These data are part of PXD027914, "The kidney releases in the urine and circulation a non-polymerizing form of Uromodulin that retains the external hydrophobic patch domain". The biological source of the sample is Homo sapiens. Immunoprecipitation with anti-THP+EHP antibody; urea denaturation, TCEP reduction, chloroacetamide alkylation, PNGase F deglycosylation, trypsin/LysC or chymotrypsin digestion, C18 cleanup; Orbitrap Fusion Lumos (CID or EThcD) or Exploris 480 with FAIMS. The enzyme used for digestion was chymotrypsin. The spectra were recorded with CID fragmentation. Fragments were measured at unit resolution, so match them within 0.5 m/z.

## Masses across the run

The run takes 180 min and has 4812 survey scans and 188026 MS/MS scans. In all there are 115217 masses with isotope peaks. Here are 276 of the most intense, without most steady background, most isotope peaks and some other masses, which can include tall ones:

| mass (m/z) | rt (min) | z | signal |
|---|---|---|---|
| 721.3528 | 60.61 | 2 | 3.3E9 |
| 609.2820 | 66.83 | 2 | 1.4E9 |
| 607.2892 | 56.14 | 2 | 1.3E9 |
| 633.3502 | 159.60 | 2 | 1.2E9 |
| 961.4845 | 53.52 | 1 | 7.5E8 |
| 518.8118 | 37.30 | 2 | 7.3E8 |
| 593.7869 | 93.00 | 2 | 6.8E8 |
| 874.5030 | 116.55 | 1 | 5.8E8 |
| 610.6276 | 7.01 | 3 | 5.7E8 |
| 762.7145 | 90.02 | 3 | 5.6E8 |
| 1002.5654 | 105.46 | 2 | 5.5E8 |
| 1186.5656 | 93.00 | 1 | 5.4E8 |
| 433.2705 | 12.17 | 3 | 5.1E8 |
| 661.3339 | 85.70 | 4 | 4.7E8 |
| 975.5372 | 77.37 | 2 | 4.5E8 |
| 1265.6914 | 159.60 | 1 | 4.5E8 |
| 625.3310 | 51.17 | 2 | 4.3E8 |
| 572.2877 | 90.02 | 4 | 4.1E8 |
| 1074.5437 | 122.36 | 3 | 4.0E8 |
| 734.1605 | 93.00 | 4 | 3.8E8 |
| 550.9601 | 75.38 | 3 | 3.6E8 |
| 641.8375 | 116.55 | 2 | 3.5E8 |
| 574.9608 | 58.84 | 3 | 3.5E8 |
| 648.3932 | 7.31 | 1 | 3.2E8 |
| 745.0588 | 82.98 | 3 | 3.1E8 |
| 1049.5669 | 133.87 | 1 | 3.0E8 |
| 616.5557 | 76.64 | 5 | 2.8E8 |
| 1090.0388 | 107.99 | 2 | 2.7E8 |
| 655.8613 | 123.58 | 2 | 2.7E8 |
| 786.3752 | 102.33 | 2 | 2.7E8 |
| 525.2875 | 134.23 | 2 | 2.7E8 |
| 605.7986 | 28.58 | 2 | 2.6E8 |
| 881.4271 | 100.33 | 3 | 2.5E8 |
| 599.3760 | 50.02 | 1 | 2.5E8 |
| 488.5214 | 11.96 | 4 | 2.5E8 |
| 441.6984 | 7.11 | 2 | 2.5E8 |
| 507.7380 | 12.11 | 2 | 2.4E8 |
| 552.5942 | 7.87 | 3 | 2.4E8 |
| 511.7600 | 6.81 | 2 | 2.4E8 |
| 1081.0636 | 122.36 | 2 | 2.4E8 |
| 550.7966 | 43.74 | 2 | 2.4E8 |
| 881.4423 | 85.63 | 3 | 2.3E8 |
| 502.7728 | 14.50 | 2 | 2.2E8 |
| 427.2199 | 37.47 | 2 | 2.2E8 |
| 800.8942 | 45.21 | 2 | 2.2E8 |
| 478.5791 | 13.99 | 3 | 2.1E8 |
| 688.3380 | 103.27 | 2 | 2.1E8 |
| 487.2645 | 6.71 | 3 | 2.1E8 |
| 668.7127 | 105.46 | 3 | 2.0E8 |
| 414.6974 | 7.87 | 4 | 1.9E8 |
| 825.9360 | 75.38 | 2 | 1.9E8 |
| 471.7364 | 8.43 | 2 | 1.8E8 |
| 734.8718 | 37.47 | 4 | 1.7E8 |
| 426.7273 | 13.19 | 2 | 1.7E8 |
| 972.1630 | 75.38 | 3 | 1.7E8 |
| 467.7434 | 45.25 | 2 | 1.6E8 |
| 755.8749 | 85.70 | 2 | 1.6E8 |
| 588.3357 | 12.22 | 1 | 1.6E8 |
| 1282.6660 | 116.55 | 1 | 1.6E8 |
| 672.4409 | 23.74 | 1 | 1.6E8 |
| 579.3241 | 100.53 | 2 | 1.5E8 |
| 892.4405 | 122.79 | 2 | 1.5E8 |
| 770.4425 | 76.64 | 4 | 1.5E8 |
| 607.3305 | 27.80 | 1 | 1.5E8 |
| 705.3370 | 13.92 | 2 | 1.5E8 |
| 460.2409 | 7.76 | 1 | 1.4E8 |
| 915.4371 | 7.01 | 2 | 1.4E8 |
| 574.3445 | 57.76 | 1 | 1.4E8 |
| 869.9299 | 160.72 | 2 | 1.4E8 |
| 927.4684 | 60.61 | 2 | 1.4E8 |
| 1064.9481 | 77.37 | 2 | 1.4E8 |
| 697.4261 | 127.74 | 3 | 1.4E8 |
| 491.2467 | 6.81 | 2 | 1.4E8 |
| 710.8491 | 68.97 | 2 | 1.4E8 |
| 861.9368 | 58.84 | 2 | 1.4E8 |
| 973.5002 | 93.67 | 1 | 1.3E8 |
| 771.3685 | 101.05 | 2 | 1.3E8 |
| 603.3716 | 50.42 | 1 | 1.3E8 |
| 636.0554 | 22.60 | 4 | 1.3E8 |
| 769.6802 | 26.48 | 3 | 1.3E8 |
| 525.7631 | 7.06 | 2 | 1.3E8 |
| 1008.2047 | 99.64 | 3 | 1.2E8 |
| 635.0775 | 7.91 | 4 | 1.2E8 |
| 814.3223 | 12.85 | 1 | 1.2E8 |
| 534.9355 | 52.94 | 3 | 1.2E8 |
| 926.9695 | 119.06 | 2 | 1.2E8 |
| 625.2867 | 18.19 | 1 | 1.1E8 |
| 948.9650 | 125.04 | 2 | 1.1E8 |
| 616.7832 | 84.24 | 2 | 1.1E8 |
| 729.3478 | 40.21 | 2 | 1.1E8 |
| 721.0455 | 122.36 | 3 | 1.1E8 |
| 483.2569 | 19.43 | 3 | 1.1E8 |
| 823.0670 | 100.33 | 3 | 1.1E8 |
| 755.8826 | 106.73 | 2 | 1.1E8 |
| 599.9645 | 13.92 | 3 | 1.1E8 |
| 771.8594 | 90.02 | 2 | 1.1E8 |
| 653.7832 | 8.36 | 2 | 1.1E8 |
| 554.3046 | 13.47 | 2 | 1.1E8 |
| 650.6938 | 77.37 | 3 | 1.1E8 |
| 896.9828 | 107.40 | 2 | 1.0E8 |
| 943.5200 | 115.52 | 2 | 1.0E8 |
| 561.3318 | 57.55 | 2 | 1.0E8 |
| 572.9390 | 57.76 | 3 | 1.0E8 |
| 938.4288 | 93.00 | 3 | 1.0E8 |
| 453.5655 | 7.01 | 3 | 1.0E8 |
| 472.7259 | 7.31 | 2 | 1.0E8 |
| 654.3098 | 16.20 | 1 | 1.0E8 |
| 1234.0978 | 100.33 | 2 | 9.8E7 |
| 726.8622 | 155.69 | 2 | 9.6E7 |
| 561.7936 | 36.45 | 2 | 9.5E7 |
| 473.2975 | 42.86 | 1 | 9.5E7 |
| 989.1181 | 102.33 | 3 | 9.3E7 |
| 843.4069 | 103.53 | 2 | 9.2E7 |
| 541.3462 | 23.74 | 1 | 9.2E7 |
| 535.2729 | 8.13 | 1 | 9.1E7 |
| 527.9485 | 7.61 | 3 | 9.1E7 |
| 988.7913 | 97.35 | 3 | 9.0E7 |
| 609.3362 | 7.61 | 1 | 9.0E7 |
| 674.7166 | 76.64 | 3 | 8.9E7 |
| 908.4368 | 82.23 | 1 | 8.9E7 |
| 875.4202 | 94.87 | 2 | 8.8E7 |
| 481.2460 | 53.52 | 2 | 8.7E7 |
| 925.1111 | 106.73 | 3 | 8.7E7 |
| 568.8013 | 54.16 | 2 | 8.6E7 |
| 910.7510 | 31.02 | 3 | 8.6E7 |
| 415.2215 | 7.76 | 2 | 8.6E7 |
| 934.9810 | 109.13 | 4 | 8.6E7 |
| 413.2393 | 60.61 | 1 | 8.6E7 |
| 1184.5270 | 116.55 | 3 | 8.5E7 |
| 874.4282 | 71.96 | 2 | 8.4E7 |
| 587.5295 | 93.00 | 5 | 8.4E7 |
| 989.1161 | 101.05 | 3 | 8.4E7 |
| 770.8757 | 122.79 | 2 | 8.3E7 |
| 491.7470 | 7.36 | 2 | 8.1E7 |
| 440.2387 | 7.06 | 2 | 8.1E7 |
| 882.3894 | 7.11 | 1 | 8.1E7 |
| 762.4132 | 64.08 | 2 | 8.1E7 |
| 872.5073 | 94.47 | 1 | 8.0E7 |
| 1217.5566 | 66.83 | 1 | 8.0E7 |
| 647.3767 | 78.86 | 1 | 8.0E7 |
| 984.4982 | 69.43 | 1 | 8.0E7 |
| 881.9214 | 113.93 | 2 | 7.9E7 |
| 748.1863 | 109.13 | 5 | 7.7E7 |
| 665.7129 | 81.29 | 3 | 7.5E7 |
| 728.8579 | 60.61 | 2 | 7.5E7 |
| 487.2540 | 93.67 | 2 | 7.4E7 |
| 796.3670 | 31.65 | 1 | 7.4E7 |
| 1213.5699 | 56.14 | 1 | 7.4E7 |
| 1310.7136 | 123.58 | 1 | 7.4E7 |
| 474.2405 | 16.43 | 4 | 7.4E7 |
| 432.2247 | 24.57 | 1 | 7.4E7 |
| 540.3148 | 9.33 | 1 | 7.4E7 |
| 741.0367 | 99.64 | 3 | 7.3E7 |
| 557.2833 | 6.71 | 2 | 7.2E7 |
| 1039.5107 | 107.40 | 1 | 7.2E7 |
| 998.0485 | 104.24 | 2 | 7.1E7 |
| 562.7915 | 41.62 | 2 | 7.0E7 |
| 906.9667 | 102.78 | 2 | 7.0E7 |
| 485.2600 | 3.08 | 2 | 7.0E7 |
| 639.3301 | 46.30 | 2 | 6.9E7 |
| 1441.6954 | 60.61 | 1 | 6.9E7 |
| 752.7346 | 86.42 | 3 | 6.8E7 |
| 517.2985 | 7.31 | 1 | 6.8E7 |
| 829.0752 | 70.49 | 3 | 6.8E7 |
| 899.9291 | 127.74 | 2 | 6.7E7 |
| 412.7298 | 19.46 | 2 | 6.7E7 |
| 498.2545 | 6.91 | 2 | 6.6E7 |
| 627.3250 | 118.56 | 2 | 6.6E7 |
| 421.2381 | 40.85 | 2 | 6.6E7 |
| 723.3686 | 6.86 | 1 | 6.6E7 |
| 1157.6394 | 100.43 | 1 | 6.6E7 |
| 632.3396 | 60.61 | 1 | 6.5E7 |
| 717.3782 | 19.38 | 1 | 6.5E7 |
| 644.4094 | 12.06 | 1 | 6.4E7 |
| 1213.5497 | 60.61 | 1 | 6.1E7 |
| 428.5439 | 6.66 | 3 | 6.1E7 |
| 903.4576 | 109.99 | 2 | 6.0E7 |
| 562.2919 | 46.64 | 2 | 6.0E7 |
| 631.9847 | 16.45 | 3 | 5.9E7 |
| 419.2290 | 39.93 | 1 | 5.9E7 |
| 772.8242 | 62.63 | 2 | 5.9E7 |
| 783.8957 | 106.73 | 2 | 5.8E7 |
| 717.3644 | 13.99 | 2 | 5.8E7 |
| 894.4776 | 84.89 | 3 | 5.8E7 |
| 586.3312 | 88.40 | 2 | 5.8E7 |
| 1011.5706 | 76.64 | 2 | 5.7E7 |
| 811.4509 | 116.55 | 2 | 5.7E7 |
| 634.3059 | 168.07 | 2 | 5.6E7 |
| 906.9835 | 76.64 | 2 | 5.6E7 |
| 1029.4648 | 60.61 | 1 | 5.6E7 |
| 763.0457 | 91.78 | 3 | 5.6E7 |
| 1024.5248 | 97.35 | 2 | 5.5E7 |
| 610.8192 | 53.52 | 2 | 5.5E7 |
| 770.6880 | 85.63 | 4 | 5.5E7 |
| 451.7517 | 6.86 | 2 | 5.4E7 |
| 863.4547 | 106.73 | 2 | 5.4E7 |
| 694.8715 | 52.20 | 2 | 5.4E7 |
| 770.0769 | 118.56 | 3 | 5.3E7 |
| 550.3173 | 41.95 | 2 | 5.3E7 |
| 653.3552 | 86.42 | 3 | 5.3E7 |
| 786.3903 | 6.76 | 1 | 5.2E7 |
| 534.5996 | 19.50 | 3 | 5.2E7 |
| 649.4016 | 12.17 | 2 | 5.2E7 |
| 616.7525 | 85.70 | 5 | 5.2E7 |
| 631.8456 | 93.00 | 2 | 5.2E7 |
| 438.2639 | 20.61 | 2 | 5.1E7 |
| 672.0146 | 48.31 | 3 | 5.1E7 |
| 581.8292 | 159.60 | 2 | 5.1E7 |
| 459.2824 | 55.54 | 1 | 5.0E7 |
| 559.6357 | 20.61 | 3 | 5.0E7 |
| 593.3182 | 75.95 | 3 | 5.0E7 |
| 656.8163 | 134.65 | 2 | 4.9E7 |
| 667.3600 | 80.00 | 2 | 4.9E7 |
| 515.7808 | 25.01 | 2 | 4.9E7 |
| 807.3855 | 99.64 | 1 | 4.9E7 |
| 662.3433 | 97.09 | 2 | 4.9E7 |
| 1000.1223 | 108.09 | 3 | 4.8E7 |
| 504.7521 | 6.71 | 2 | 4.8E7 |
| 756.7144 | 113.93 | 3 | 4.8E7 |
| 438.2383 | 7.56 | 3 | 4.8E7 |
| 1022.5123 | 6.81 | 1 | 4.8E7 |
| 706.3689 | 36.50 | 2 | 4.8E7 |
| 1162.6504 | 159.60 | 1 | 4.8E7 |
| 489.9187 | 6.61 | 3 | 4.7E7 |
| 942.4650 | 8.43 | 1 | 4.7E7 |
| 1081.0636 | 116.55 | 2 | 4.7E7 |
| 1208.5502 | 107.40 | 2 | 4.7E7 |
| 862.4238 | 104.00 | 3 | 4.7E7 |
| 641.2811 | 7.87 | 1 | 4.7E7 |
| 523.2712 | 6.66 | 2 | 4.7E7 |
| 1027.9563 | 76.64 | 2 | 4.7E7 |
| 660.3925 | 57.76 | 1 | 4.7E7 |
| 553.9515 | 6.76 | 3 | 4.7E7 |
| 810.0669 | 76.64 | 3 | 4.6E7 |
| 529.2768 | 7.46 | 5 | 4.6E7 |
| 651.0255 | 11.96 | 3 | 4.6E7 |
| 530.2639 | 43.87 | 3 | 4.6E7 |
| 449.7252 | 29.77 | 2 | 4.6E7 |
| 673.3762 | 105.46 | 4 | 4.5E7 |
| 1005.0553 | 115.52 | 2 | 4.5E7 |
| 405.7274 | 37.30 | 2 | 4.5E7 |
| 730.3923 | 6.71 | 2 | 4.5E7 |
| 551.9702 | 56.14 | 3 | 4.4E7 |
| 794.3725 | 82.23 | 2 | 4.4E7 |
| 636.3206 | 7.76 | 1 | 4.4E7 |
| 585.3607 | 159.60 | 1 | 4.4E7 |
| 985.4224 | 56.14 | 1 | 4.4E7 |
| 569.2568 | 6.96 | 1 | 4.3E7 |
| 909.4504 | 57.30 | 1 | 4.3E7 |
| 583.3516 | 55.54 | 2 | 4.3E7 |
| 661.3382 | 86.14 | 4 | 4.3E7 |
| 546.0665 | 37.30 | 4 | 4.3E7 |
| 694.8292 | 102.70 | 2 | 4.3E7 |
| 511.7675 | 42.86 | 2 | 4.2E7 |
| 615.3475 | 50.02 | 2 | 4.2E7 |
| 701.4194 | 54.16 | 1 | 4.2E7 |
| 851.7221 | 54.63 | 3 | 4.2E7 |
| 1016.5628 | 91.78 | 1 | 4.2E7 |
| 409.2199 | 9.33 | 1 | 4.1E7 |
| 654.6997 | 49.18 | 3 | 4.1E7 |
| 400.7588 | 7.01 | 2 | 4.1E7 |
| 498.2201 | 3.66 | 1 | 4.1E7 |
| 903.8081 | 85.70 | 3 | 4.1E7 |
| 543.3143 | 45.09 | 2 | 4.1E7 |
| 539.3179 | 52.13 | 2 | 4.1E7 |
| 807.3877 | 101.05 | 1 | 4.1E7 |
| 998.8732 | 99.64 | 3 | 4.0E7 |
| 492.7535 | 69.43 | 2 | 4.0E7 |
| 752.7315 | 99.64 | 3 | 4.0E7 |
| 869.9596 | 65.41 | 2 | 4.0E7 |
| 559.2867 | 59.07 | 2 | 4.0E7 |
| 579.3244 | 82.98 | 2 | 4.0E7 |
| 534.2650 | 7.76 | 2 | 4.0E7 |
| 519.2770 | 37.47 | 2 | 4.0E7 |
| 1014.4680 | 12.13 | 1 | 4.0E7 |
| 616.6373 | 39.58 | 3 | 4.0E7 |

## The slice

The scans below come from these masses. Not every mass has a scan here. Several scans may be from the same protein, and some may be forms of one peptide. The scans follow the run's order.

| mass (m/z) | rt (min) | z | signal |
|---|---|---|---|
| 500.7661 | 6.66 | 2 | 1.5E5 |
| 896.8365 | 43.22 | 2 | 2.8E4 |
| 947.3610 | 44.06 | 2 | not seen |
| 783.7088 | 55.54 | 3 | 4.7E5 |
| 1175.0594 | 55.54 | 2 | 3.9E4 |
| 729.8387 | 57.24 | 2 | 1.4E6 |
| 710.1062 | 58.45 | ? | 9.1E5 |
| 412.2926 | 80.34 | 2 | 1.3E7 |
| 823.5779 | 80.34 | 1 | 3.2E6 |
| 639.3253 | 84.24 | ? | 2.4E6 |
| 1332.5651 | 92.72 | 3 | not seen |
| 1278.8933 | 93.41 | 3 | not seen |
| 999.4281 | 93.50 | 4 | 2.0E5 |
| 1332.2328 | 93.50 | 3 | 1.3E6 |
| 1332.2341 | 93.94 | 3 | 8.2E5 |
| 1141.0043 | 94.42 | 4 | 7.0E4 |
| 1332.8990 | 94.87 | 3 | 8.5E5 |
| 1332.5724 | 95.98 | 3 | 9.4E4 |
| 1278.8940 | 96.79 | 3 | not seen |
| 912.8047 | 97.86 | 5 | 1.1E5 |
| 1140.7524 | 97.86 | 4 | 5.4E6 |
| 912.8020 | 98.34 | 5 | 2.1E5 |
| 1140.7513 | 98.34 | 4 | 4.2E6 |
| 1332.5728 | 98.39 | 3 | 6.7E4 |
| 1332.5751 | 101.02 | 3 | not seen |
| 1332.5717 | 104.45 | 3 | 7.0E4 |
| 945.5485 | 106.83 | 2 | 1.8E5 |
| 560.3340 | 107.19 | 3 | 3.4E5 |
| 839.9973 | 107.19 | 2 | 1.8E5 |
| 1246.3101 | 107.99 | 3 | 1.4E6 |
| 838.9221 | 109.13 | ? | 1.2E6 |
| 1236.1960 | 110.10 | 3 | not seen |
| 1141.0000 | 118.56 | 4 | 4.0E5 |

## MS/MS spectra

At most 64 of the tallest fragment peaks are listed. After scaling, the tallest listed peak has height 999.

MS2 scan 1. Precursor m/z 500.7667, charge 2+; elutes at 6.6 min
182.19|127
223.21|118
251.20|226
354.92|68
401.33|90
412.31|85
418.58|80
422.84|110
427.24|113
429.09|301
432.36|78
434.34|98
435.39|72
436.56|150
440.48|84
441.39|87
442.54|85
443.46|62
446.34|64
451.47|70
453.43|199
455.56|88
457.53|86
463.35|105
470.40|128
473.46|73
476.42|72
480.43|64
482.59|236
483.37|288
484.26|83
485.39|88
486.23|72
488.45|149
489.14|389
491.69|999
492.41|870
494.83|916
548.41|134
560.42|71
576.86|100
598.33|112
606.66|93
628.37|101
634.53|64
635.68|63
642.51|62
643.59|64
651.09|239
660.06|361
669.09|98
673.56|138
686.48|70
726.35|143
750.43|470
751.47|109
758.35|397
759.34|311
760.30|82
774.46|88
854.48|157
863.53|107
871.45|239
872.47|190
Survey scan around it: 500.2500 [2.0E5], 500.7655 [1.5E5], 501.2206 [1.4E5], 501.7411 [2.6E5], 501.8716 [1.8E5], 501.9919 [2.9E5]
Peak labels:
* 548.41 = y4
* 750.43 = y6
* 863.53 = y7
* 432.36 = y7^2
* 251.20 = b2
* 726.35 = b6
* 854.48 = b7
* 223.21 = a2
* 491.69 = precursor-H2O^2
* 751.47 = y6 isotope
Candidate: HLSDLC(cam)KK (99%)
Protein: Immunoglobulin J chain (JCHAIN, P01591)

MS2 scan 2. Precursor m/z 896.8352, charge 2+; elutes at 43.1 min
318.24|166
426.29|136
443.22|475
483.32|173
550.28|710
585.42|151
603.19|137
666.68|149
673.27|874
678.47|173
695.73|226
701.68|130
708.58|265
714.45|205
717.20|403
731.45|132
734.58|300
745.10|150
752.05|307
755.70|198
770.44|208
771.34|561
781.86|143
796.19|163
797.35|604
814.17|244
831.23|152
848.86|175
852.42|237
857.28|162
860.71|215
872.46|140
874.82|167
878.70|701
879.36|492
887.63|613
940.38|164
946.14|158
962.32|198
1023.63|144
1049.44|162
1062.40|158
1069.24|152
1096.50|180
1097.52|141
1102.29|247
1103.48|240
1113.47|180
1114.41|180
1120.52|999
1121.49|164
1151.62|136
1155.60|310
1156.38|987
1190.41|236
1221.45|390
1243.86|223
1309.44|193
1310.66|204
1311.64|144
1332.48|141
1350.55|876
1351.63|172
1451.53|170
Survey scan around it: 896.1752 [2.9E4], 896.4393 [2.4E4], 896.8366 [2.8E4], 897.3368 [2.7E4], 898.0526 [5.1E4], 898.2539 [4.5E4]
Peak labels:
* 673.27 = y5
* 831.23 = y7
* 1190.41 = y10
* 603.19 = b5
* 962.32 = b8
* 1049.44 = b9
* 1120.52 = b10
* 1221.45 = b11
* 1451.53 = b13
* 426.29 = b4-NH3
* 443.22 = y3 or b4
* 1332.48 = b12-H2O or y11-H2O
* 1350.55 = y11 or b12
* 887.63 = precursor-H2O^2
* 1121.49 = b10 isotope
Candidate: QSNIC(cam)DEDSATETC(cam)Y (99%)
Protein: Immunoglobulin J chain (JCHAIN, P01591)

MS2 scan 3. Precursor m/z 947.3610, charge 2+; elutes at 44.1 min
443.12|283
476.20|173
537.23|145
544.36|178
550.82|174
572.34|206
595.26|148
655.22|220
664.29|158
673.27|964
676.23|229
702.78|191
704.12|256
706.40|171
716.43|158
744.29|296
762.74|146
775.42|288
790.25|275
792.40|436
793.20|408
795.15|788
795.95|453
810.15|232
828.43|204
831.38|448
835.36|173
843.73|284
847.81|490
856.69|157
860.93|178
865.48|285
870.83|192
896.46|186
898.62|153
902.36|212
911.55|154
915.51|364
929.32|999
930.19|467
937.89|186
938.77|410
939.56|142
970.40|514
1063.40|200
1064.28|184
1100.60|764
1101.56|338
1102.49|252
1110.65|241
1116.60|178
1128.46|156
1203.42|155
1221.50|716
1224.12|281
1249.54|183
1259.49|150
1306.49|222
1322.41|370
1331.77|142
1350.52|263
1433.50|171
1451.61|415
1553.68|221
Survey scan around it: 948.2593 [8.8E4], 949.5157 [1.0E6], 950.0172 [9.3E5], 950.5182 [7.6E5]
Relative to scan 2, this peptide measures about 101.05 Da heavier. The peaks in common include scan 2's y5 and y7. Shifted by that mass: scan 2's b8 to 1063.40 (b9 here), b10 to 1221.50 (b11 here), b11 to 1322.41 (b12 here).
Peak labels:
* 443.12 = y3
* 572.34 = y4
* 673.27 = y5
* 744.29 = y6
* 831.38 = y7
* 1350.52 = y11
* 544.36 = b5
* 1063.40 = b9
* 1221.50 = b11
* 1322.41 = b12
* 1451.61 = b13
* 655.22 = y5-H2O
* 1203.42 = b11-H2O
* 1433.50 = b13-H2O
* 938.77 = precursor-H2O^2
Candidate: TQSNIC(cam)DEDSATETC(cam)Y (90%)
Protein: Immunoglobulin J chain (JCHAIN, P01591)

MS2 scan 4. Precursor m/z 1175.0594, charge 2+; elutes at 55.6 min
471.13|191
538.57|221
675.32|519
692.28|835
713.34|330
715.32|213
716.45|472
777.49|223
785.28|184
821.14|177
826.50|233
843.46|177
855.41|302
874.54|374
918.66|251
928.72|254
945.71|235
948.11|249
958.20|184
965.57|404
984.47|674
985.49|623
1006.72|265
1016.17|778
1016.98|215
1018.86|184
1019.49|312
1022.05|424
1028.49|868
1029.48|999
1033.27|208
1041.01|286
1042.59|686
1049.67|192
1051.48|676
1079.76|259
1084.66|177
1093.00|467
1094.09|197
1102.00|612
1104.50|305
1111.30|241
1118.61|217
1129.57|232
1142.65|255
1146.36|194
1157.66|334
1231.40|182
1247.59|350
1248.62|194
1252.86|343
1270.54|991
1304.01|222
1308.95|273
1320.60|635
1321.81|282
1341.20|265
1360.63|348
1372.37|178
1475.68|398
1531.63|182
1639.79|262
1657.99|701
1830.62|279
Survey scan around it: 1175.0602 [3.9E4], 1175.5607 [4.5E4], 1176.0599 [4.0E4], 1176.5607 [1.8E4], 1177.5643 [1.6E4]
Peak labels:
* 874.54 = y8
* 1657.99 = y15
* 692.28 = b5
* 1019.49 = b8
* 1118.61 = b9
* 1247.59 = b10
* 1360.63 = b11
* 1475.68 = b12
* 965.57 = b16^2
* 1016.17 = b17^2
* 1084.66 = y10-H2O
* 1639.79 = y15-H2O
* 675.32 = b5-NH3
* 1248.62 = b10 isotope
Candidate: C(cam)KKC(cam)DPTEVELDNQIVTATQ (99%)
Protein: Immunoglobulin J chain (JCHAIN, P01591)

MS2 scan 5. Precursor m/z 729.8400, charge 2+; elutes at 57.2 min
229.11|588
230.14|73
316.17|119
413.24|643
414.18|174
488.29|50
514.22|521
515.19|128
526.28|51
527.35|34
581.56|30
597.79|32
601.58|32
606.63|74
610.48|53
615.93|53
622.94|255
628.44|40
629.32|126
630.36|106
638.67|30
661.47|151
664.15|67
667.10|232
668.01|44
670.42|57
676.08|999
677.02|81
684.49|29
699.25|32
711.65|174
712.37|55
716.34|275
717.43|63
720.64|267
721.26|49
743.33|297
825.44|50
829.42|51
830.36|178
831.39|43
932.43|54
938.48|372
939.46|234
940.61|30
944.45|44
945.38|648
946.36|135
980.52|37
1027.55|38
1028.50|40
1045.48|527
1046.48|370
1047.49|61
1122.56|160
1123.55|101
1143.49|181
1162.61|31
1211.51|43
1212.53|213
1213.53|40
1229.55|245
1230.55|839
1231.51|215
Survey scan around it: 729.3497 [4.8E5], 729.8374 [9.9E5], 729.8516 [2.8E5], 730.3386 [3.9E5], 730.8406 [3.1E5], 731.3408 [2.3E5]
Peak labels:
* 229.11 = y2
* 316.17 = y3
* 514.22 = y5
* 629.32 = y6
* 716.34 = y7
* 829.42 = y8
* 944.45 = y9
* 1229.55 = y11
* 515.19 = b4
* 743.33 = b6
* 830.36 = b7
* 945.38 = b8
* 1143.49 = b10
* 1230.55 = b11
* 1211.51 = y11-H2O
* 1212.53 = b11-H2O or y11-NH3
* 720.64 = precursor-H2O^2
* 717.43 = y7 isotope
* 831.39 = b7 isotope
* 946.36 = b8 isotope
* 1231.51 = b11 isotope
Candidate: NN(deam)REN(deam)ISDPTSPL (70%); else N(deam)NREN(deam)ISDPTSPL (25%)
Protein: Immunoglobulin J chain (JCHAIN, P01591)

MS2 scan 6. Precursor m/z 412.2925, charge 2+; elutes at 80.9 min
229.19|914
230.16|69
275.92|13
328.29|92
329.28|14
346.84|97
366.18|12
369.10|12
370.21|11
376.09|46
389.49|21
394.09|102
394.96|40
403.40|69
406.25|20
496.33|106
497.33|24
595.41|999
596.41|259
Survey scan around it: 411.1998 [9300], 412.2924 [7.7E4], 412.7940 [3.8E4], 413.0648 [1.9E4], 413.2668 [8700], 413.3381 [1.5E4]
Peak labels:
* 229.19 = y2
* 328.29 = y3
* 496.33 = b4
* 595.41 = b5
* 346.84 = b6^2
* 403.40 = precursor-H2O^2
* 497.33 = b4 isotope
* 596.41 = b5 isotope
Candidate: IRIIVPL (98%)
Protein: Immunoglobulin J chain (JCHAIN, P01591)

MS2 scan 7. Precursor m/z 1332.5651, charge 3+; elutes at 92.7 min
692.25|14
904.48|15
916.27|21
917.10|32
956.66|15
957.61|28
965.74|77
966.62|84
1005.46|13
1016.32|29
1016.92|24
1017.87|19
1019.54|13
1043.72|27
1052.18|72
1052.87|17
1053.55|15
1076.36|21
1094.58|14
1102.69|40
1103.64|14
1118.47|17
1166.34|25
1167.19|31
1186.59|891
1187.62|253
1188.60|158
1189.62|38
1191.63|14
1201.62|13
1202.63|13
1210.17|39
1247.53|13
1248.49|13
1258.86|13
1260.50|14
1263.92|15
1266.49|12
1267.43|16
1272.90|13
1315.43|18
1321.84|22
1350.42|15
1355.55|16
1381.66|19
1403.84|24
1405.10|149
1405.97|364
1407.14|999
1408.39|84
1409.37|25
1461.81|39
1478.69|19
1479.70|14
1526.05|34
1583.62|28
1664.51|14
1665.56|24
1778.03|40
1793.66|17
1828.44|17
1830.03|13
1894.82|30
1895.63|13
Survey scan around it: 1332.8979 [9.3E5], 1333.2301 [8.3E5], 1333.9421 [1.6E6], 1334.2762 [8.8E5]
Peak labels:
* 916.27 = b15^2
* 1052.18 = b18^2
* 1102.69 = b19^2
* 1210.17 = b21^2
* 1403.84 = b24^2
* 1526.05 = b26^2
Candidate: C(cam)KKC(cam)DPTEVELDN(deam)QIVTATQSNIC(cam)DEDSATETC(cam)Y (50%); else C(cam)KKC(cam)DPTEVELDNQ(deam)IVTATQSNIC(cam)DEDSATETC(cam)Y (25%)
Protein: Immunoglobulin J chain (JCHAIN, P01591), if the peptide is right

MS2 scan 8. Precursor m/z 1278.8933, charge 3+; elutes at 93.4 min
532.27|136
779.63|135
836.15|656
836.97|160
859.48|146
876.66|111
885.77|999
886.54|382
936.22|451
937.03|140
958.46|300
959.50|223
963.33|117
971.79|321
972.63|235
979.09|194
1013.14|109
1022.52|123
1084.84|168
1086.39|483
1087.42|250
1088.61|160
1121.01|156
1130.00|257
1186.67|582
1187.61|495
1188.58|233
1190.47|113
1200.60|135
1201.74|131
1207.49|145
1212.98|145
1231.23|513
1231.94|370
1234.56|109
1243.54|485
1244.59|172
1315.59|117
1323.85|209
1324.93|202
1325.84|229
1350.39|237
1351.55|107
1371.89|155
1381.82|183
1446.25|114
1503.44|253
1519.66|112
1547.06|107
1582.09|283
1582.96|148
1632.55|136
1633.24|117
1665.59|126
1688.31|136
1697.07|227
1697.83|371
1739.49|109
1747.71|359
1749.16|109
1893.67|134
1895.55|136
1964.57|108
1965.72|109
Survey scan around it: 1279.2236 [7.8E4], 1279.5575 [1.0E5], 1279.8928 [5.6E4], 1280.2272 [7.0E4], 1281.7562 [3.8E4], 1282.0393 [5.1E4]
Peak labels:
* 1190.47 = y10
* 1350.39 = y11
* 1893.67 = y16
* 1964.57 = y17
* 532.27 = b4
* 859.48 = b7
* 958.46 = b8
* 1200.60 = b10
* 1315.59 = b11
* 779.63 = b13^2
* 836.15 = b14^2
* 885.77 = b15^2
* 936.22 = b16^2
* 971.79 = b17^2
* 1086.39 = b19^2
* 1130.00 = b20^2
* 1186.67 = b21^2
* 1243.54 = b22^2
* 1582.09 = b28^2
* 1632.55 = b29^2
* 1697.07 = b30^2
* 1747.71 = b31^2
* 1013.14 = b18-H2O^2
* 1371.89 = b24-H2O^2
* 959.50 = b8 isotope
* 1351.55 = y11 isotope
* 1965.72 = y17 isotope
Candidate: KKC(cam)DPTEVELDNQIVTATQSNIC(cam)DEDSATETC(cam)Y (99%)
Protein: Immunoglobulin J chain (JCHAIN, P01591)

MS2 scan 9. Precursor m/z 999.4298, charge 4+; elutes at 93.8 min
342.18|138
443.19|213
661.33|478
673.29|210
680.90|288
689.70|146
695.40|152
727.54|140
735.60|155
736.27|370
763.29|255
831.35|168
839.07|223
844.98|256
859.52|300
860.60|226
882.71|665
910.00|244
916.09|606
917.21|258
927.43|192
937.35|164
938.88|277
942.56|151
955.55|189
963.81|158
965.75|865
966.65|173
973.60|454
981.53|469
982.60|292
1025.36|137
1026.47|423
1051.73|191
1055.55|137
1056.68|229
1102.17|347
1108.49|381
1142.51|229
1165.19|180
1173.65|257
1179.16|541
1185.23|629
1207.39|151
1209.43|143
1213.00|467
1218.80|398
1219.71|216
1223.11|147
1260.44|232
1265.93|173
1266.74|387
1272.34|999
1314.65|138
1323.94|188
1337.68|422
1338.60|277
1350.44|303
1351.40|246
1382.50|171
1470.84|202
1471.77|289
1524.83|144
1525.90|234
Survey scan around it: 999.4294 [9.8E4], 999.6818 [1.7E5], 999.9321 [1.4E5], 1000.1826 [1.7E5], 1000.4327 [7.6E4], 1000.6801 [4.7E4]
Relative to scan 8, this peptide measures about 160.03 Da heavier. Recurring here: that scan's y11. Shifted by that mass, divided by the ion's charge: scan 8's b13^2 to 859.52 (b14^2 here), b14^2 to 916.09 (b15^2 here), b15^2 to 965.75 (b16^2 here), b17^2 to 1051.73 (b18^2 here), b21^2 to 1266.74 (b22^2 here).
Peak labels:
* 342.18 = y2
* 443.19 = y3
* 673.29 = y5
* 831.35 = y7
* 1350.44 = y11
* 680.90 = b11^2
* 859.52 = b14^2
* 916.09 = b15^2
* 965.75 = b16^2
* 1051.73 = b18^2
* 1102.17 = b19^2
* 1209.43 = b21^2
* 1266.74 = b22^2
* 844.98 = b22^3
* 882.71 = b23^3
* 1108.49 = b29^3
* 1185.23 = b31^3
* 1218.80 = b32^3
* 1351.40 = y11 isotope
Candidate: C(cam)KKC(cam)DPTEVELDNQIVTATQSNIC(cam)DEDSATETC(cam)Y (90%)
Protein: Immunoglobulin J chain (JCHAIN, P01591)

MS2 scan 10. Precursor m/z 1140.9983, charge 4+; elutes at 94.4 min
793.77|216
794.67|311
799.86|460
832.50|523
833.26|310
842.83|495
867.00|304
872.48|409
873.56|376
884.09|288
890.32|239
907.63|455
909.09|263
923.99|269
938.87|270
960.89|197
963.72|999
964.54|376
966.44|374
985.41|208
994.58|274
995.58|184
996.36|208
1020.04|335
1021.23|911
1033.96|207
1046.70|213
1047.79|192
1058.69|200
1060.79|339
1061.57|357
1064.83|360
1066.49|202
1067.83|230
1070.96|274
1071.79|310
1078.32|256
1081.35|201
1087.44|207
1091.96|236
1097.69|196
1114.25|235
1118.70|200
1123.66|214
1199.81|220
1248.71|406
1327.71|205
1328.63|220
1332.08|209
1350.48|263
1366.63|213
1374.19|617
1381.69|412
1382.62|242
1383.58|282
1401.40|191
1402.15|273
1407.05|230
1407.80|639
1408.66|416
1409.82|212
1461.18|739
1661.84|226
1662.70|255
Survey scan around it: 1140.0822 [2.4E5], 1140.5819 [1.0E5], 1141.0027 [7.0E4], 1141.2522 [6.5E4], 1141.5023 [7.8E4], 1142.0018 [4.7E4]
Peak labels:
* 1350.48 = y11
* 963.72 = b16^2
* 1021.23 = b17^2
* 799.86 = b20^3
* 1248.71 = b21^2
* 890.32 = b23^3
* 923.99 = b24^3
Candidate: HLSDLC(cam)KKC(cam)DPTEVELDN(deam)QIVTATQSNIC(cam)DEDSATETC(cam)Y (15%); else HLSDLC(cam)KKC(cam)DPTEVELDNQ(deam)IVTATQSNIC(cam)DEDSATETC(cam)Y (10%); else HLSDLC(cam)KKC(cam)DPTEVELDNQIVTATQSN(deam)IC(cam)DEDSATETC(cam)Y (5%)
Protein: Immunoglobulin J chain (JCHAIN, P01591), if the peptide is right

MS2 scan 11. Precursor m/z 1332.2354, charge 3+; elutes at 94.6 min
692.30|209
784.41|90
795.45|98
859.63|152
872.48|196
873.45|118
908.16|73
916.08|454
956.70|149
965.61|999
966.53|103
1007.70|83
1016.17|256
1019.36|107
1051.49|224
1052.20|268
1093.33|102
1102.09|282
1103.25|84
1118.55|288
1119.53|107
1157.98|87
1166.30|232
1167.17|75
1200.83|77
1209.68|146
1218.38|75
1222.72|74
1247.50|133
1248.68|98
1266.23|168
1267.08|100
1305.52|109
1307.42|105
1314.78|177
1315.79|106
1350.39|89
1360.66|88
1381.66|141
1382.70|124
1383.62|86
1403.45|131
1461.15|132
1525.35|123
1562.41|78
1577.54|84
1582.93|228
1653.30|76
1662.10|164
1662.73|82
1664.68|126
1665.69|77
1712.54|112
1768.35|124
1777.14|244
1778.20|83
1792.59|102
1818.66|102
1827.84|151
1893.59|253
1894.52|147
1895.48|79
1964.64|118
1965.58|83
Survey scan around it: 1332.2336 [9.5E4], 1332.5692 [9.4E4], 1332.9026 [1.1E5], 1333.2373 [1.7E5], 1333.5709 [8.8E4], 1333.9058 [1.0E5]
Same neutral mass as scan 9, in a different charge state. Shared peaks include that scan's b14^2, b15^2, b16^2, b18^2, b19^2, b21^2 and y11.
Peak labels:
* 1350.39 = y11
* 1577.54 = y13
* 1664.68 = y14
* 1792.59 = y15
* 1893.59 = y16
* 1964.64 = y17
* 692.30 = b5
* 1019.36 = b8
* 1118.55 = b9
* 1247.50 = b10
* 1360.66 = b11
* 795.45 = b13^2
* 859.63 = b14^2
* 916.08 = b15^2
* 965.61 = b16^2
* 1016.17 = b17^2
* 1051.49 = b18^2
* 1102.09 = b19^2
* 1166.30 = b20^2
* 1209.68 = b21^2
* 1403.45 = b24^2
* 1461.15 = b25^2
* 1525.35 = b26^2
* 1582.93 = b27^2
* 1662.10 = b29^2
* 1712.54 = b30^2
* 1777.14 = b31^2
* 1200.83 = b21-H2O^2
* 1119.53 = b9 isotope
* 1248.68 = b10 isotope
* 1665.69 = y14 isotope
* 1894.52 = y16 isotope
* 1965.58 = y17 isotope
Candidate: C(cam)KKC(cam)DPTEVELDNQIVTATQSNIC(cam)DEDSATETC(cam)Y (99%)
Protein: Immunoglobulin J chain (JCHAIN, P01591)

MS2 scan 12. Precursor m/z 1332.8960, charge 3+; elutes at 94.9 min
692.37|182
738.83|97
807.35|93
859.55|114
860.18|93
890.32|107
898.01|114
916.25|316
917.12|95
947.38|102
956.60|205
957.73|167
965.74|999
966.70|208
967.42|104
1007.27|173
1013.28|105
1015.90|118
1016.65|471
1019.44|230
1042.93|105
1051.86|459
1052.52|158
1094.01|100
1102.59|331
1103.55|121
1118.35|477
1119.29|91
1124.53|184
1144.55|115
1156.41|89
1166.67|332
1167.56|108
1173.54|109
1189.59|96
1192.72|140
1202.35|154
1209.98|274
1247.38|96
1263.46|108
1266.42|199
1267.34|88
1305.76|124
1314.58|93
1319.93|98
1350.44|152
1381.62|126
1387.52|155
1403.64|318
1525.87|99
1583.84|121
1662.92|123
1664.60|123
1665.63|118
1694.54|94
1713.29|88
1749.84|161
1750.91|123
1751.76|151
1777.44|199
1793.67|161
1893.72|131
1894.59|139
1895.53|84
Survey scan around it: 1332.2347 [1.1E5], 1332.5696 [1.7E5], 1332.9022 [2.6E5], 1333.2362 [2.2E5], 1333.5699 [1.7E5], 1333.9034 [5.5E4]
Peak labels:
* 1350.44 = y11
* 1665.63 = y14
* 1793.67 = y15
* 692.37 = b5
* 890.32 = b7
* 1019.44 = b8
* 1118.35 = b9
* 916.25 = b15^2
* 965.74 = b16^2
* 1016.65 = b17^2
* 1051.86 = b18^2
* 1102.59 = b19^2
* 1166.67 = b20^2
* 1209.98 = b21^2
* 807.35 = b21^3
* 1403.64 = b24^2
* 1583.84 = b27^2
* 1662.92 = b29^2
* 1713.29 = b30^2
* 1119.29 = b9 isotope
Candidate: C(cam)KKC(cam)DPTEVELDN(deam)QIVTATQSN(deam)IC(cam)DEDSATETC(cam)Y (45%); else C(cam)KKC(cam)DPTEVELDNQ(deam)IVTATQSN(deam)IC(cam)DEDSATETC(cam)Y (25%)
Protein: Immunoglobulin J chain (JCHAIN, P01591), if the peptide is right

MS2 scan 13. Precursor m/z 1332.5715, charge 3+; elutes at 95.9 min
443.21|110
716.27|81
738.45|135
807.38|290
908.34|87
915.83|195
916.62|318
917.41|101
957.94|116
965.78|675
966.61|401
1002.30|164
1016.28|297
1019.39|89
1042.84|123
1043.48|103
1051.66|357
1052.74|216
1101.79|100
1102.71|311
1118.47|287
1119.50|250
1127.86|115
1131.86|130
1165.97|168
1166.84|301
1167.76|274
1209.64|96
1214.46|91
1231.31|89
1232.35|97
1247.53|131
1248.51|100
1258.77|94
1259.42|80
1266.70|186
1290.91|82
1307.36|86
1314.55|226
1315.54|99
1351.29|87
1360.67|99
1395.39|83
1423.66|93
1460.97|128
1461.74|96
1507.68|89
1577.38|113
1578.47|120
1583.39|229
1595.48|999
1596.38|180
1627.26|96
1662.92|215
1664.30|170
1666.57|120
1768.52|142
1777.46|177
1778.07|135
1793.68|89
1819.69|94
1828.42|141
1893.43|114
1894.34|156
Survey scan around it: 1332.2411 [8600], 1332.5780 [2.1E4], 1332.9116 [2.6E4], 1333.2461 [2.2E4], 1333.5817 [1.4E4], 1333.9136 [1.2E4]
Peak labels:
* 443.21 = y3
* 1577.38 = y13
* 1019.39 = b8
* 1118.47 = b9
* 1247.53 = b10
* 1360.67 = b11
* 738.45 = b12^2
* 915.83 = b15^2
* 965.78 = b16^2
* 1016.28 = b17^2
* 1051.66 = b18^2
* 1165.97 = b20^2
* 1209.64 = b21^2
* 1266.70 = b22^2
* 1460.97 = b25^2
* 1002.30 = b8-NH3
* 1119.50 = b9 isotope
* 1248.51 = b10 isotope
* 1578.47 = y13 isotope
Candidate: C(cam)KKC(cam)DPTEVELDNQIVTATQSNIC(cam)DEDSATETC(cam)Y at M+1 (60%); else C(cam)KKC(cam)DPTEVELDNQIVTATQSN(deam)IC(cam)DEDSATETC(cam)Y (15%)
Protein: Immunoglobulin J chain (JCHAIN, P01591), if the peptide is right

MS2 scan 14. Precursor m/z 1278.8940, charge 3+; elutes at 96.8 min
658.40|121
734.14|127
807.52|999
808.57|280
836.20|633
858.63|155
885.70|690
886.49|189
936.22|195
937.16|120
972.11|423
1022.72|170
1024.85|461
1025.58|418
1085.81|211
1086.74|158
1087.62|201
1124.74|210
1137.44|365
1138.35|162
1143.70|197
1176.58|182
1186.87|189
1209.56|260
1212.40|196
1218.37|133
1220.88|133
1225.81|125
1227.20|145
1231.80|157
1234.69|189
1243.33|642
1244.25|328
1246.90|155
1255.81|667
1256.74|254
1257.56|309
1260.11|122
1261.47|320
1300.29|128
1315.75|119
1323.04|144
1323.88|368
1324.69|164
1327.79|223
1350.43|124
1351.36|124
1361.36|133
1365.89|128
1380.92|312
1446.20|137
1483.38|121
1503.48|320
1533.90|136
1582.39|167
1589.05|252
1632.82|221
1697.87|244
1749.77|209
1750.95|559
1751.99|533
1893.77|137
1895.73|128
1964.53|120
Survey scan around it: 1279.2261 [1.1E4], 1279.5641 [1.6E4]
Same precursor as scan 8, but 3 min later. Shared peaks include scan 8's b11, b14^2, b15^2, b16^2, b21^2, b22^2, y11 and y16.
Peak labels:
* 1350.43 = y11
* 1893.77 = y16
* 1087.62 = b9
* 1315.75 = b11
* 658.40 = b11^2
* 836.20 = b14^2
* 885.70 = b15^2
* 936.22 = b16^2
* 1186.87 = b21^2
* 1243.33 = b22^2
* 1323.04 = b23^2
* 1380.92 = b24^2
* 1351.36 = y11 isotope
Candidate: KKC(cam)DPTEVELDNQIVTATQSNIC(cam)DEDSATETC(cam)Y (90%)
Protein: Immunoglobulin J chain (JCHAIN, P01591)

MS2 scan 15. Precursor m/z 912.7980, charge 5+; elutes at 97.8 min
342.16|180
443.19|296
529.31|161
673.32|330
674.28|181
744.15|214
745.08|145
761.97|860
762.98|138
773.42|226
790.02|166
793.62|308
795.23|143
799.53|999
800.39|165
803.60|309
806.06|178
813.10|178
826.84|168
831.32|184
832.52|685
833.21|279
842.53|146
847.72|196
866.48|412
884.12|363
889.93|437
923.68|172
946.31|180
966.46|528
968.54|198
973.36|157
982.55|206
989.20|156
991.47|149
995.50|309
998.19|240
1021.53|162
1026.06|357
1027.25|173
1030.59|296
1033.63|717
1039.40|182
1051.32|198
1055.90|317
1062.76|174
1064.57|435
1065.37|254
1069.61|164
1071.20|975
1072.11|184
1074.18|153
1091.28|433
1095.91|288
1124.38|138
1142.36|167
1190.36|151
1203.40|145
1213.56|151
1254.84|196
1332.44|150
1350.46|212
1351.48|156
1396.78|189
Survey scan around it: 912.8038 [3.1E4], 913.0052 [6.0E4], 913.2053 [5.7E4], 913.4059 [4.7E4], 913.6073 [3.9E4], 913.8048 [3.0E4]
Compared with scan 9, this peptide measures about 565.26 Da heavier. The peaks in common include scan 9's y2, y3, y5, y7 and y11. Moved by the same mass, divided by the ion's charge: scan 9's b23^3 to 1071.20 (b28^3 here).
Peak labels:
* 342.16 = y2
* 443.19 = y3
* 673.32 = y5
* 744.15 = y6
* 831.32 = y7
* 946.31 = y8
* 1190.36 = y10
* 1350.46 = y11
* 982.55 = b8
* 842.53 = b14^2
* 761.97 = b19^3
* 799.53 = b20^3
* 832.52 = b21^3
* 866.48 = b22^3
* 889.93 = b23^3
* 923.68 = b24^3
* 966.46 = b25^3
* 995.50 = b26^3
* 1071.20 = b28^3
* 1124.38 = b29^3 or b9-H2O
* 1142.36 = b19^2 or b9
* 1332.44 = y11-H2O or y34^3
* 674.28 = y5 isotope
* 1351.48 = y11 isotope
Candidate: HLSDLC(cam)KKC(cam)DPTEVELDNQIVTATQSNIC(cam)DEDSATETC(cam)Y (90%)
Protein: Immunoglobulin J chain (JCHAIN, P01591)

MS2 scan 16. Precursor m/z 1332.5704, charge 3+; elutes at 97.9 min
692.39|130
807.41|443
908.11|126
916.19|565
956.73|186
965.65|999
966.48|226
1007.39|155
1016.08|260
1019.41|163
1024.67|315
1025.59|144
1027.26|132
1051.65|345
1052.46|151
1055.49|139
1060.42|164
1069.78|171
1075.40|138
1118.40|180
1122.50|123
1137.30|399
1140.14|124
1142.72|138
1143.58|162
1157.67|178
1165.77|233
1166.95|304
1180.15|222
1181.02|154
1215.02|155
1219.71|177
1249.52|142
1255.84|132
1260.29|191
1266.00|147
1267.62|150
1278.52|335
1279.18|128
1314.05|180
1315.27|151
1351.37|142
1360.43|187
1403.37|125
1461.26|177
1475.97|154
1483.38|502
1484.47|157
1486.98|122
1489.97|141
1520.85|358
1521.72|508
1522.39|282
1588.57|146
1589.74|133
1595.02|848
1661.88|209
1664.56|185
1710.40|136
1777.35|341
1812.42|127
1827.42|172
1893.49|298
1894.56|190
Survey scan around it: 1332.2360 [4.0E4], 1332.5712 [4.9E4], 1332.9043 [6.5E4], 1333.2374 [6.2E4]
Peak labels:
* 1075.40 = y9
* 1664.56 = y14
* 1893.49 = y16
* 1019.41 = b8
* 1118.40 = b9
* 1360.43 = b11
* 916.19 = b15^2
* 965.65 = b16^2
* 1016.08 = b17^2
* 1051.65 = b18^2
* 1165.77 = b20^2
* 1403.37 = b24^2
* 1055.49 = b27^3
* 1661.88 = b29^2
* 1827.42 = b32^2
* 1314.05 = b23-H2O^2
* 1894.56 = y16 isotope
Candidate: C(cam)KKC(cam)DPTEVELDNQIVTATQSNIC(cam)DEDSATETC(cam)Y at M+1 (80%)
Protein: Immunoglobulin J chain (JCHAIN, P01591), if the peptide is right

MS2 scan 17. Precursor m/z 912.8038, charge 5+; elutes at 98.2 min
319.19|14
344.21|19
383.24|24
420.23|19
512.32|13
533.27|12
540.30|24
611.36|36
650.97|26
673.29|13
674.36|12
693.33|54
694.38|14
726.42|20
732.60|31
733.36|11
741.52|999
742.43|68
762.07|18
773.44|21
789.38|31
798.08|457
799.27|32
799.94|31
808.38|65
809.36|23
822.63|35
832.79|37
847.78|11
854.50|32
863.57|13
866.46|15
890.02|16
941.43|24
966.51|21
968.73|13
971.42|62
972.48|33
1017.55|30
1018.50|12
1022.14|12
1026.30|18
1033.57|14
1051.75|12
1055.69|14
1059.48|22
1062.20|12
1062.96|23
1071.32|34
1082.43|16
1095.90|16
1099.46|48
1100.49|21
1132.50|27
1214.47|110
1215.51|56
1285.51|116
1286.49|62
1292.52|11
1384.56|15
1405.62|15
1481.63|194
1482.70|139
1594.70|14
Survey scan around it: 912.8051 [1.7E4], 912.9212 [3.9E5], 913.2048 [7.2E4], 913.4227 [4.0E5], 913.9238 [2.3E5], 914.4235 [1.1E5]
Peak labels:
* 854.50 = b7
Candidate: HLSDLC(cam)KKC(cam)DPTEVELDNQIVTATQSNIC(cam)DEDSATETC(cam)Y (90%)
Protein: Immunoglobulin J chain (JCHAIN, P01591)

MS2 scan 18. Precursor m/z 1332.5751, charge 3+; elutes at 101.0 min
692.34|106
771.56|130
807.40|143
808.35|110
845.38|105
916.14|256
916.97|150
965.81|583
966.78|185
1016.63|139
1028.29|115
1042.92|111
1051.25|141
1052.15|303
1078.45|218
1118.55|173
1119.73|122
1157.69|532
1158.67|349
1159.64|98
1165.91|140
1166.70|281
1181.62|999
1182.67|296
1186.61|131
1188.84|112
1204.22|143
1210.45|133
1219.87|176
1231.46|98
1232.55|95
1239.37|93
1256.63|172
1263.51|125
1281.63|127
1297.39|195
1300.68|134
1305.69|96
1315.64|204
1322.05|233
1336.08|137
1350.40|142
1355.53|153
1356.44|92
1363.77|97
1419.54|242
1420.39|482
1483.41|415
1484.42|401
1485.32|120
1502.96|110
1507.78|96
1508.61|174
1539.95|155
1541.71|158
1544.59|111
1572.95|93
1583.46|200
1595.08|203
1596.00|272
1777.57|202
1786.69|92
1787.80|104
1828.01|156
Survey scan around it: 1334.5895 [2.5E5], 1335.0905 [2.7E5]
Peak labels:
* 1350.40 = y11
* 692.34 = b5
* 1118.55 = b9
* 965.81 = b16^2
* 1016.63 = b17^2
* 1052.15 = b18^2
* 1166.70 = b20^2
* 1210.45 = b21^2
* 845.38 = b22^3
* 1583.46 = b27^2
* 1777.57 = b31^2
* 1828.01 = b32^2
* 1157.69 = b20-H2O^2
* 1119.73 = b9 isotope
Candidate: C(cam)KKC(cam)DPTEVELDN(deam)QIVTATQSNIC(cam)DEDSATETC(cam)Y (30%); else C(cam)KKC(cam)DPTEVELDNQIVTATQSNIC(cam)DEDSATETC(cam)Y at M+1 (30%); else C(cam)KKC(cam)DPTEVELDNQ(deam)IVTATQSNIC(cam)DEDSATETC(cam)Y (15%)
Protein: Immunoglobulin J chain (JCHAIN, P01591), if the peptide is right

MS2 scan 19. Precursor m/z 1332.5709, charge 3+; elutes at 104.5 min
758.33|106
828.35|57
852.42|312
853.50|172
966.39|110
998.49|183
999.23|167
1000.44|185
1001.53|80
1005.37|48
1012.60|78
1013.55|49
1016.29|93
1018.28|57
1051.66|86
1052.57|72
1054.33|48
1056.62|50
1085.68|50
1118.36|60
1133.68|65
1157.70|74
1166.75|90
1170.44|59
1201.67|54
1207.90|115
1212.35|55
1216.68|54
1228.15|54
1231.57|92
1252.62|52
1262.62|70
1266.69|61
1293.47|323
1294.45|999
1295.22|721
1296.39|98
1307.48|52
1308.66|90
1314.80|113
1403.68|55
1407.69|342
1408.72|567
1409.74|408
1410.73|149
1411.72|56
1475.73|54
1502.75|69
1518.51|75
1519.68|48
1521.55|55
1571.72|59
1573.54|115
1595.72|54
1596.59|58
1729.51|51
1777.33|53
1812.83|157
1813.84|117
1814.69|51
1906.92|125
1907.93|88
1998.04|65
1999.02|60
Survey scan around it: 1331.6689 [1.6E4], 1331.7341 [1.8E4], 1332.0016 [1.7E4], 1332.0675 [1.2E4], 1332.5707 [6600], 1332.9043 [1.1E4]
Peak labels:
* 1118.36 = b9
* 1475.73 = b12
* 1016.29 = b17^2
* 1051.66 = b18^2
* 1266.69 = b22^2
* 1571.72 = b13-H2O
* 1812.83 = b15-H2O
Candidate: C(cam)KKC(cam)DPTEVELDNQIVTATQSNIC(cam)DEDSATETC(cam)Y at M+1 (30%); else C(cam)KKC(cam)DPTEVELDN(deam)QIVTATQSNIC(cam)DEDSATETC(cam)Y (10%); else C(cam)KKC(cam)DPTEVELDNQ(deam)IVTATQSNIC(cam)DEDSATETC(cam)Y (5%); else C(cam)KKC(cam)DPTEVELDNQIVTATQSN(deam)IC(cam)DEDSATETC(cam)Y (5%)
Protein: Immunoglobulin J chain (JCHAIN, P01591), if the peptide is right

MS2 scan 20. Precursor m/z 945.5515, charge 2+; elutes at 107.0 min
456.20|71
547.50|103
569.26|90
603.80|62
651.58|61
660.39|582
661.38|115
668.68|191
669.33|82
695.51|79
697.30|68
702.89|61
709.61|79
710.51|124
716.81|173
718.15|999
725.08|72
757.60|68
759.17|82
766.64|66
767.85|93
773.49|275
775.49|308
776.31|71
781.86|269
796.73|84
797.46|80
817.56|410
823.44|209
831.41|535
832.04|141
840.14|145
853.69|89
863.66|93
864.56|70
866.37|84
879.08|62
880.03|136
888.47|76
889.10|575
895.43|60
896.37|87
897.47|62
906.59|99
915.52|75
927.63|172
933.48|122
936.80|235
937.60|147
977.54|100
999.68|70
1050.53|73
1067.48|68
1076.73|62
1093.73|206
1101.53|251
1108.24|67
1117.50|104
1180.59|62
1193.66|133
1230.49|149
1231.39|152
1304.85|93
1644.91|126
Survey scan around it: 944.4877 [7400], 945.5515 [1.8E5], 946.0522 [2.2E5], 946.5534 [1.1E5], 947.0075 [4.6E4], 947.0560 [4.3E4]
Peak labels:
* 710.51 = y6
* 823.44 = y7
* 937.60 = y8
* 1093.73 = y9
* 547.50 = y9^2
* 718.15 = y12^2
* 775.49 = y13^2
* 840.14 = y14^2
* 456.20 = b4
* 569.26 = b5
* 797.46 = b7
* 1067.48 = b9
* 1180.59 = b10
* 831.41 = b14^2
* 880.03 = b15^2
* 1076.73 = y9-NH3
* 1304.85 = y11-NH3
* 766.64 = y13-H2O^2
* 1050.53 = b9-NH3
* 1644.91 = b14-NH3
* 936.80 = precursor-H2O^2
Candidate: PNEDIVERNIRIIVPL (90%)
Protein: Immunoglobulin J chain (JCHAIN, P01591)

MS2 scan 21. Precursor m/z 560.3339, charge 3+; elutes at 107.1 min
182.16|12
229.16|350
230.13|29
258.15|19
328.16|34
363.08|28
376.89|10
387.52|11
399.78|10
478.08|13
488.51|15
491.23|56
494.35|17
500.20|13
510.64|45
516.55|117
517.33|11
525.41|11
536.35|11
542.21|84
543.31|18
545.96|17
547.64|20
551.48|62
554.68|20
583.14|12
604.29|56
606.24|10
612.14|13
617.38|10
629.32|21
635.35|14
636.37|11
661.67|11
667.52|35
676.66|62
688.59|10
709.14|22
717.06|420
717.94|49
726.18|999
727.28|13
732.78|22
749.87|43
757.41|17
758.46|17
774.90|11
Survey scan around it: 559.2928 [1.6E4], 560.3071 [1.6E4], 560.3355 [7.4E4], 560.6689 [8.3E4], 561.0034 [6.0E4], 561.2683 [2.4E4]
Peak labels:
* 229.16 = y2
* 328.16 = y3
* 676.66 = b11^2
* 726.18 = b12^2
* 516.55 = b13^3
* 709.14 = y12-H2O^2
* 667.52 = b11-H2O^2
* 717.06 = b12-H2O^2
Candidate: EDIVERNIRIIVPL (99%)
Protein: Immunoglobulin J chain (JCHAIN, P01591)

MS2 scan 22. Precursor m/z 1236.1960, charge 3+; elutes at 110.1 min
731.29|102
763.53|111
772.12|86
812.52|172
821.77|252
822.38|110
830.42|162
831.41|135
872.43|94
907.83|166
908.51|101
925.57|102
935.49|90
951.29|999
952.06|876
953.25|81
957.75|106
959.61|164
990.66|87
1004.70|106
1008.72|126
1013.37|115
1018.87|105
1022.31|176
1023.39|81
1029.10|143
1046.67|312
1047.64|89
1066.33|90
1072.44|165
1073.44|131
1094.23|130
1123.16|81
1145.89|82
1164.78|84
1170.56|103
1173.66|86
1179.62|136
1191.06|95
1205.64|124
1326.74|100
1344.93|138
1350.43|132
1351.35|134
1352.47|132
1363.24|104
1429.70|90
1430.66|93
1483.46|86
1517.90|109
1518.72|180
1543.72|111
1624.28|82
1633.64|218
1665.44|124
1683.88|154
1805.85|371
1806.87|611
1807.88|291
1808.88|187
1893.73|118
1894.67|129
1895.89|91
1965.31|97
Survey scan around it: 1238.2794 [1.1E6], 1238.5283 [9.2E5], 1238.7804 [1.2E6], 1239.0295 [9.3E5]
Relative to scan 8, the neutral mass is about 128.09 Da lighter. Shared peaks include that scan's y11 and y16. Moved by the same mass, divided by the ion's charge: scan 8's b7 to 731.29 (b6 here), b8 to 830.42 (b7 here), b10 to 1072.44 (b9 here), b14^2 to 772.12 (b13^2 here), b15^2 to 821.77 (b14^2 here).
Peak labels:
* 1350.43 = y11
* 1893.73 = y16
* 731.29 = b6
* 830.42 = b7
* 959.61 = b8
* 1072.44 = b9
* 1429.70 = b12
* 772.12 = b13^2
* 821.77 = b14^2
* 907.83 = b16^2
* 1022.31 = b18^2
* 1517.90 = b27^2
* 1073.44 = b9 isotope
* 1351.35 = y11 isotope
* 1894.67 = y16 isotope
Candidate: KC(cam)DPTEVELDNQIVTATQSNIC(cam)DEDSATETC(cam)Y (90%)
Protein: Immunoglobulin J chain (JCHAIN, P01591)

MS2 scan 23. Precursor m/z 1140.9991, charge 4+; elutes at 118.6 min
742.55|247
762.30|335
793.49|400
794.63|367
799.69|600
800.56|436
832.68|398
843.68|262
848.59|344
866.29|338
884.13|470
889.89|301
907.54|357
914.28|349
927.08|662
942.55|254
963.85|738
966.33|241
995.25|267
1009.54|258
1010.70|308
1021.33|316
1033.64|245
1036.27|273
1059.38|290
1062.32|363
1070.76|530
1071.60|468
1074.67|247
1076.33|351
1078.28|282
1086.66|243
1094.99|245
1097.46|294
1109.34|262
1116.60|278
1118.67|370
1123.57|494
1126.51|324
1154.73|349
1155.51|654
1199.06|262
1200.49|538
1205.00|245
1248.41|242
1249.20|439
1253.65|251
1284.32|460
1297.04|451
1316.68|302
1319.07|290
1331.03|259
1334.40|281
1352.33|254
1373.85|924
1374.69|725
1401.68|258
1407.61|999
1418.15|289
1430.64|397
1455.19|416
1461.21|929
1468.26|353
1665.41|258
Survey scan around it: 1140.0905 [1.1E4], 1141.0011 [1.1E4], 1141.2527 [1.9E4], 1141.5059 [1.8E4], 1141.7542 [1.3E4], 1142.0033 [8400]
Peak labels: no assignments
Candidate: no reliable match

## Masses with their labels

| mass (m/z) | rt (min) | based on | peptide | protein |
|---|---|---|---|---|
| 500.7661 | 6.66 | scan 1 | HLSDLC(cam)KK | JCHAIN |
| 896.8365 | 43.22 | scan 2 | QSNIC(cam)DEDSATETC(cam)Y | JCHAIN |
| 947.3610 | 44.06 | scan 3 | TQSNIC(cam)DEDSATETC(cam)Y | JCHAIN |
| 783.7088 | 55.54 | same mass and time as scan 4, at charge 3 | C(cam)KKC(cam)DPTEVELDNQIVTATQ | JCHAIN |
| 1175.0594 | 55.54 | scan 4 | C(cam)KKC(cam)DPTEVELDNQIVTATQ | JCHAIN |
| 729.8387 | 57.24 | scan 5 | NN(deam)REN(deam)ISDPTSPL (site uncertain) | JCHAIN |
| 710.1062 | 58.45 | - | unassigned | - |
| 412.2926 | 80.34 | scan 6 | IRIIVPL | JCHAIN |
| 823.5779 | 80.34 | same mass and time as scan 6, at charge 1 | IRIIVPL | JCHAIN |
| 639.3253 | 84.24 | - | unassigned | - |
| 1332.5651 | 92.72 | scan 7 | C(cam)KKC(cam)DPTEVELDN(deam)QIVTATQSNIC(cam)DEDSATETC(cam)Y (only a guess) | JCHAIN, if the peptide is right |
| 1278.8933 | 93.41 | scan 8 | KKC(cam)DPTEVELDNQIVTATQSNIC(cam)DEDSATETC(cam)Y | JCHAIN |
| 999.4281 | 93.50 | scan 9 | C(cam)KKC(cam)DPTEVELDNQIVTATQSNIC(cam)DEDSATETC(cam)Y | JCHAIN |
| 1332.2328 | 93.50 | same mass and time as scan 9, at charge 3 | C(cam)KKC(cam)DPTEVELDNQIVTATQSNIC(cam)DEDSATETC(cam)Y | JCHAIN |
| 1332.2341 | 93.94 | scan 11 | C(cam)KKC(cam)DPTEVELDNQIVTATQSNIC(cam)DEDSATETC(cam)Y | JCHAIN |
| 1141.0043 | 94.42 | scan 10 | HLSDLC(cam)KKC(cam)DPTEVELDN(deam)QIVTATQSNIC(cam)DEDSATETC(cam)Y (only a guess) | JCHAIN, if the peptide is right |
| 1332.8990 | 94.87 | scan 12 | C(cam)KKC(cam)DPTEVELDN(deam)QIVTATQSN(deam)IC(cam)DEDSATETC(cam)Y (only a guess) | JCHAIN, if the peptide is right |
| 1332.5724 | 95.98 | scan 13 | C(cam)KKC(cam)DPTEVELDNQIVTATQSNIC(cam)DEDSATETC(cam)Y at M+1 (uncertain) | JCHAIN, if the peptide is right |
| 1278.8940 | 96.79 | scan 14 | KKC(cam)DPTEVELDNQIVTATQSNIC(cam)DEDSATETC(cam)Y | JCHAIN |
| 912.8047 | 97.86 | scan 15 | HLSDLC(cam)KKC(cam)DPTEVELDNQIVTATQSNIC(cam)DEDSATETC(cam)Y | JCHAIN |
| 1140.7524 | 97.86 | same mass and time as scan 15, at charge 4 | HLSDLC(cam)KKC(cam)DPTEVELDNQIVTATQSNIC(cam)DEDSATETC(cam)Y | JCHAIN |
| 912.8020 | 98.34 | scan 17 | HLSDLC(cam)KKC(cam)DPTEVELDNQIVTATQSNIC(cam)DEDSATETC(cam)Y | JCHAIN |
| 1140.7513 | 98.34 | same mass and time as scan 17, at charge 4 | HLSDLC(cam)KKC(cam)DPTEVELDNQIVTATQSNIC(cam)DEDSATETC(cam)Y | JCHAIN |
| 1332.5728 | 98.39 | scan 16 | C(cam)KKC(cam)DPTEVELDNQIVTATQSNIC(cam)DEDSATETC(cam)Y at M+1 (uncertain) | JCHAIN, if the peptide is right |
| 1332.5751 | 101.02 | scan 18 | C(cam)KKC(cam)DPTEVELDN(deam)QIVTATQSNIC(cam)DEDSATETC(cam)Y (only a guess) | JCHAIN, if the peptide is right |
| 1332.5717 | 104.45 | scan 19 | C(cam)KKC(cam)DPTEVELDNQIVTATQSNIC(cam)DEDSATETC(cam)Y at M+1 (only a guess) | JCHAIN, if the peptide is right |
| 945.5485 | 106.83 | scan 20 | PNEDIVERNIRIIVPL | JCHAIN |
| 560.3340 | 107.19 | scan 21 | EDIVERNIRIIVPL | JCHAIN |
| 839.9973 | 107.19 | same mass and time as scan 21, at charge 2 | EDIVERNIRIIVPL | JCHAIN |
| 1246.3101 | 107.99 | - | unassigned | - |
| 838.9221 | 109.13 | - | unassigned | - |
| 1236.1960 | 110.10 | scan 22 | KC(cam)DPTEVELDNQIVTATQSNIC(cam)DEDSATETC(cam)Y | JCHAIN |
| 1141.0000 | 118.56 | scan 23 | unassigned | - |

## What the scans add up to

- Scans 1, 2, 3, 4, 5, 6, 8, 9, 11, 14, 15, 17, 20, 21 and 22: 12 peptides of Immunoglobulin J chain (JCHAIN, P01591). These scans cover residues 51-79 and 86-124 of its 159 residues. Scans 7, 10, 12, 13, 16, 18 and 19 may belong here too.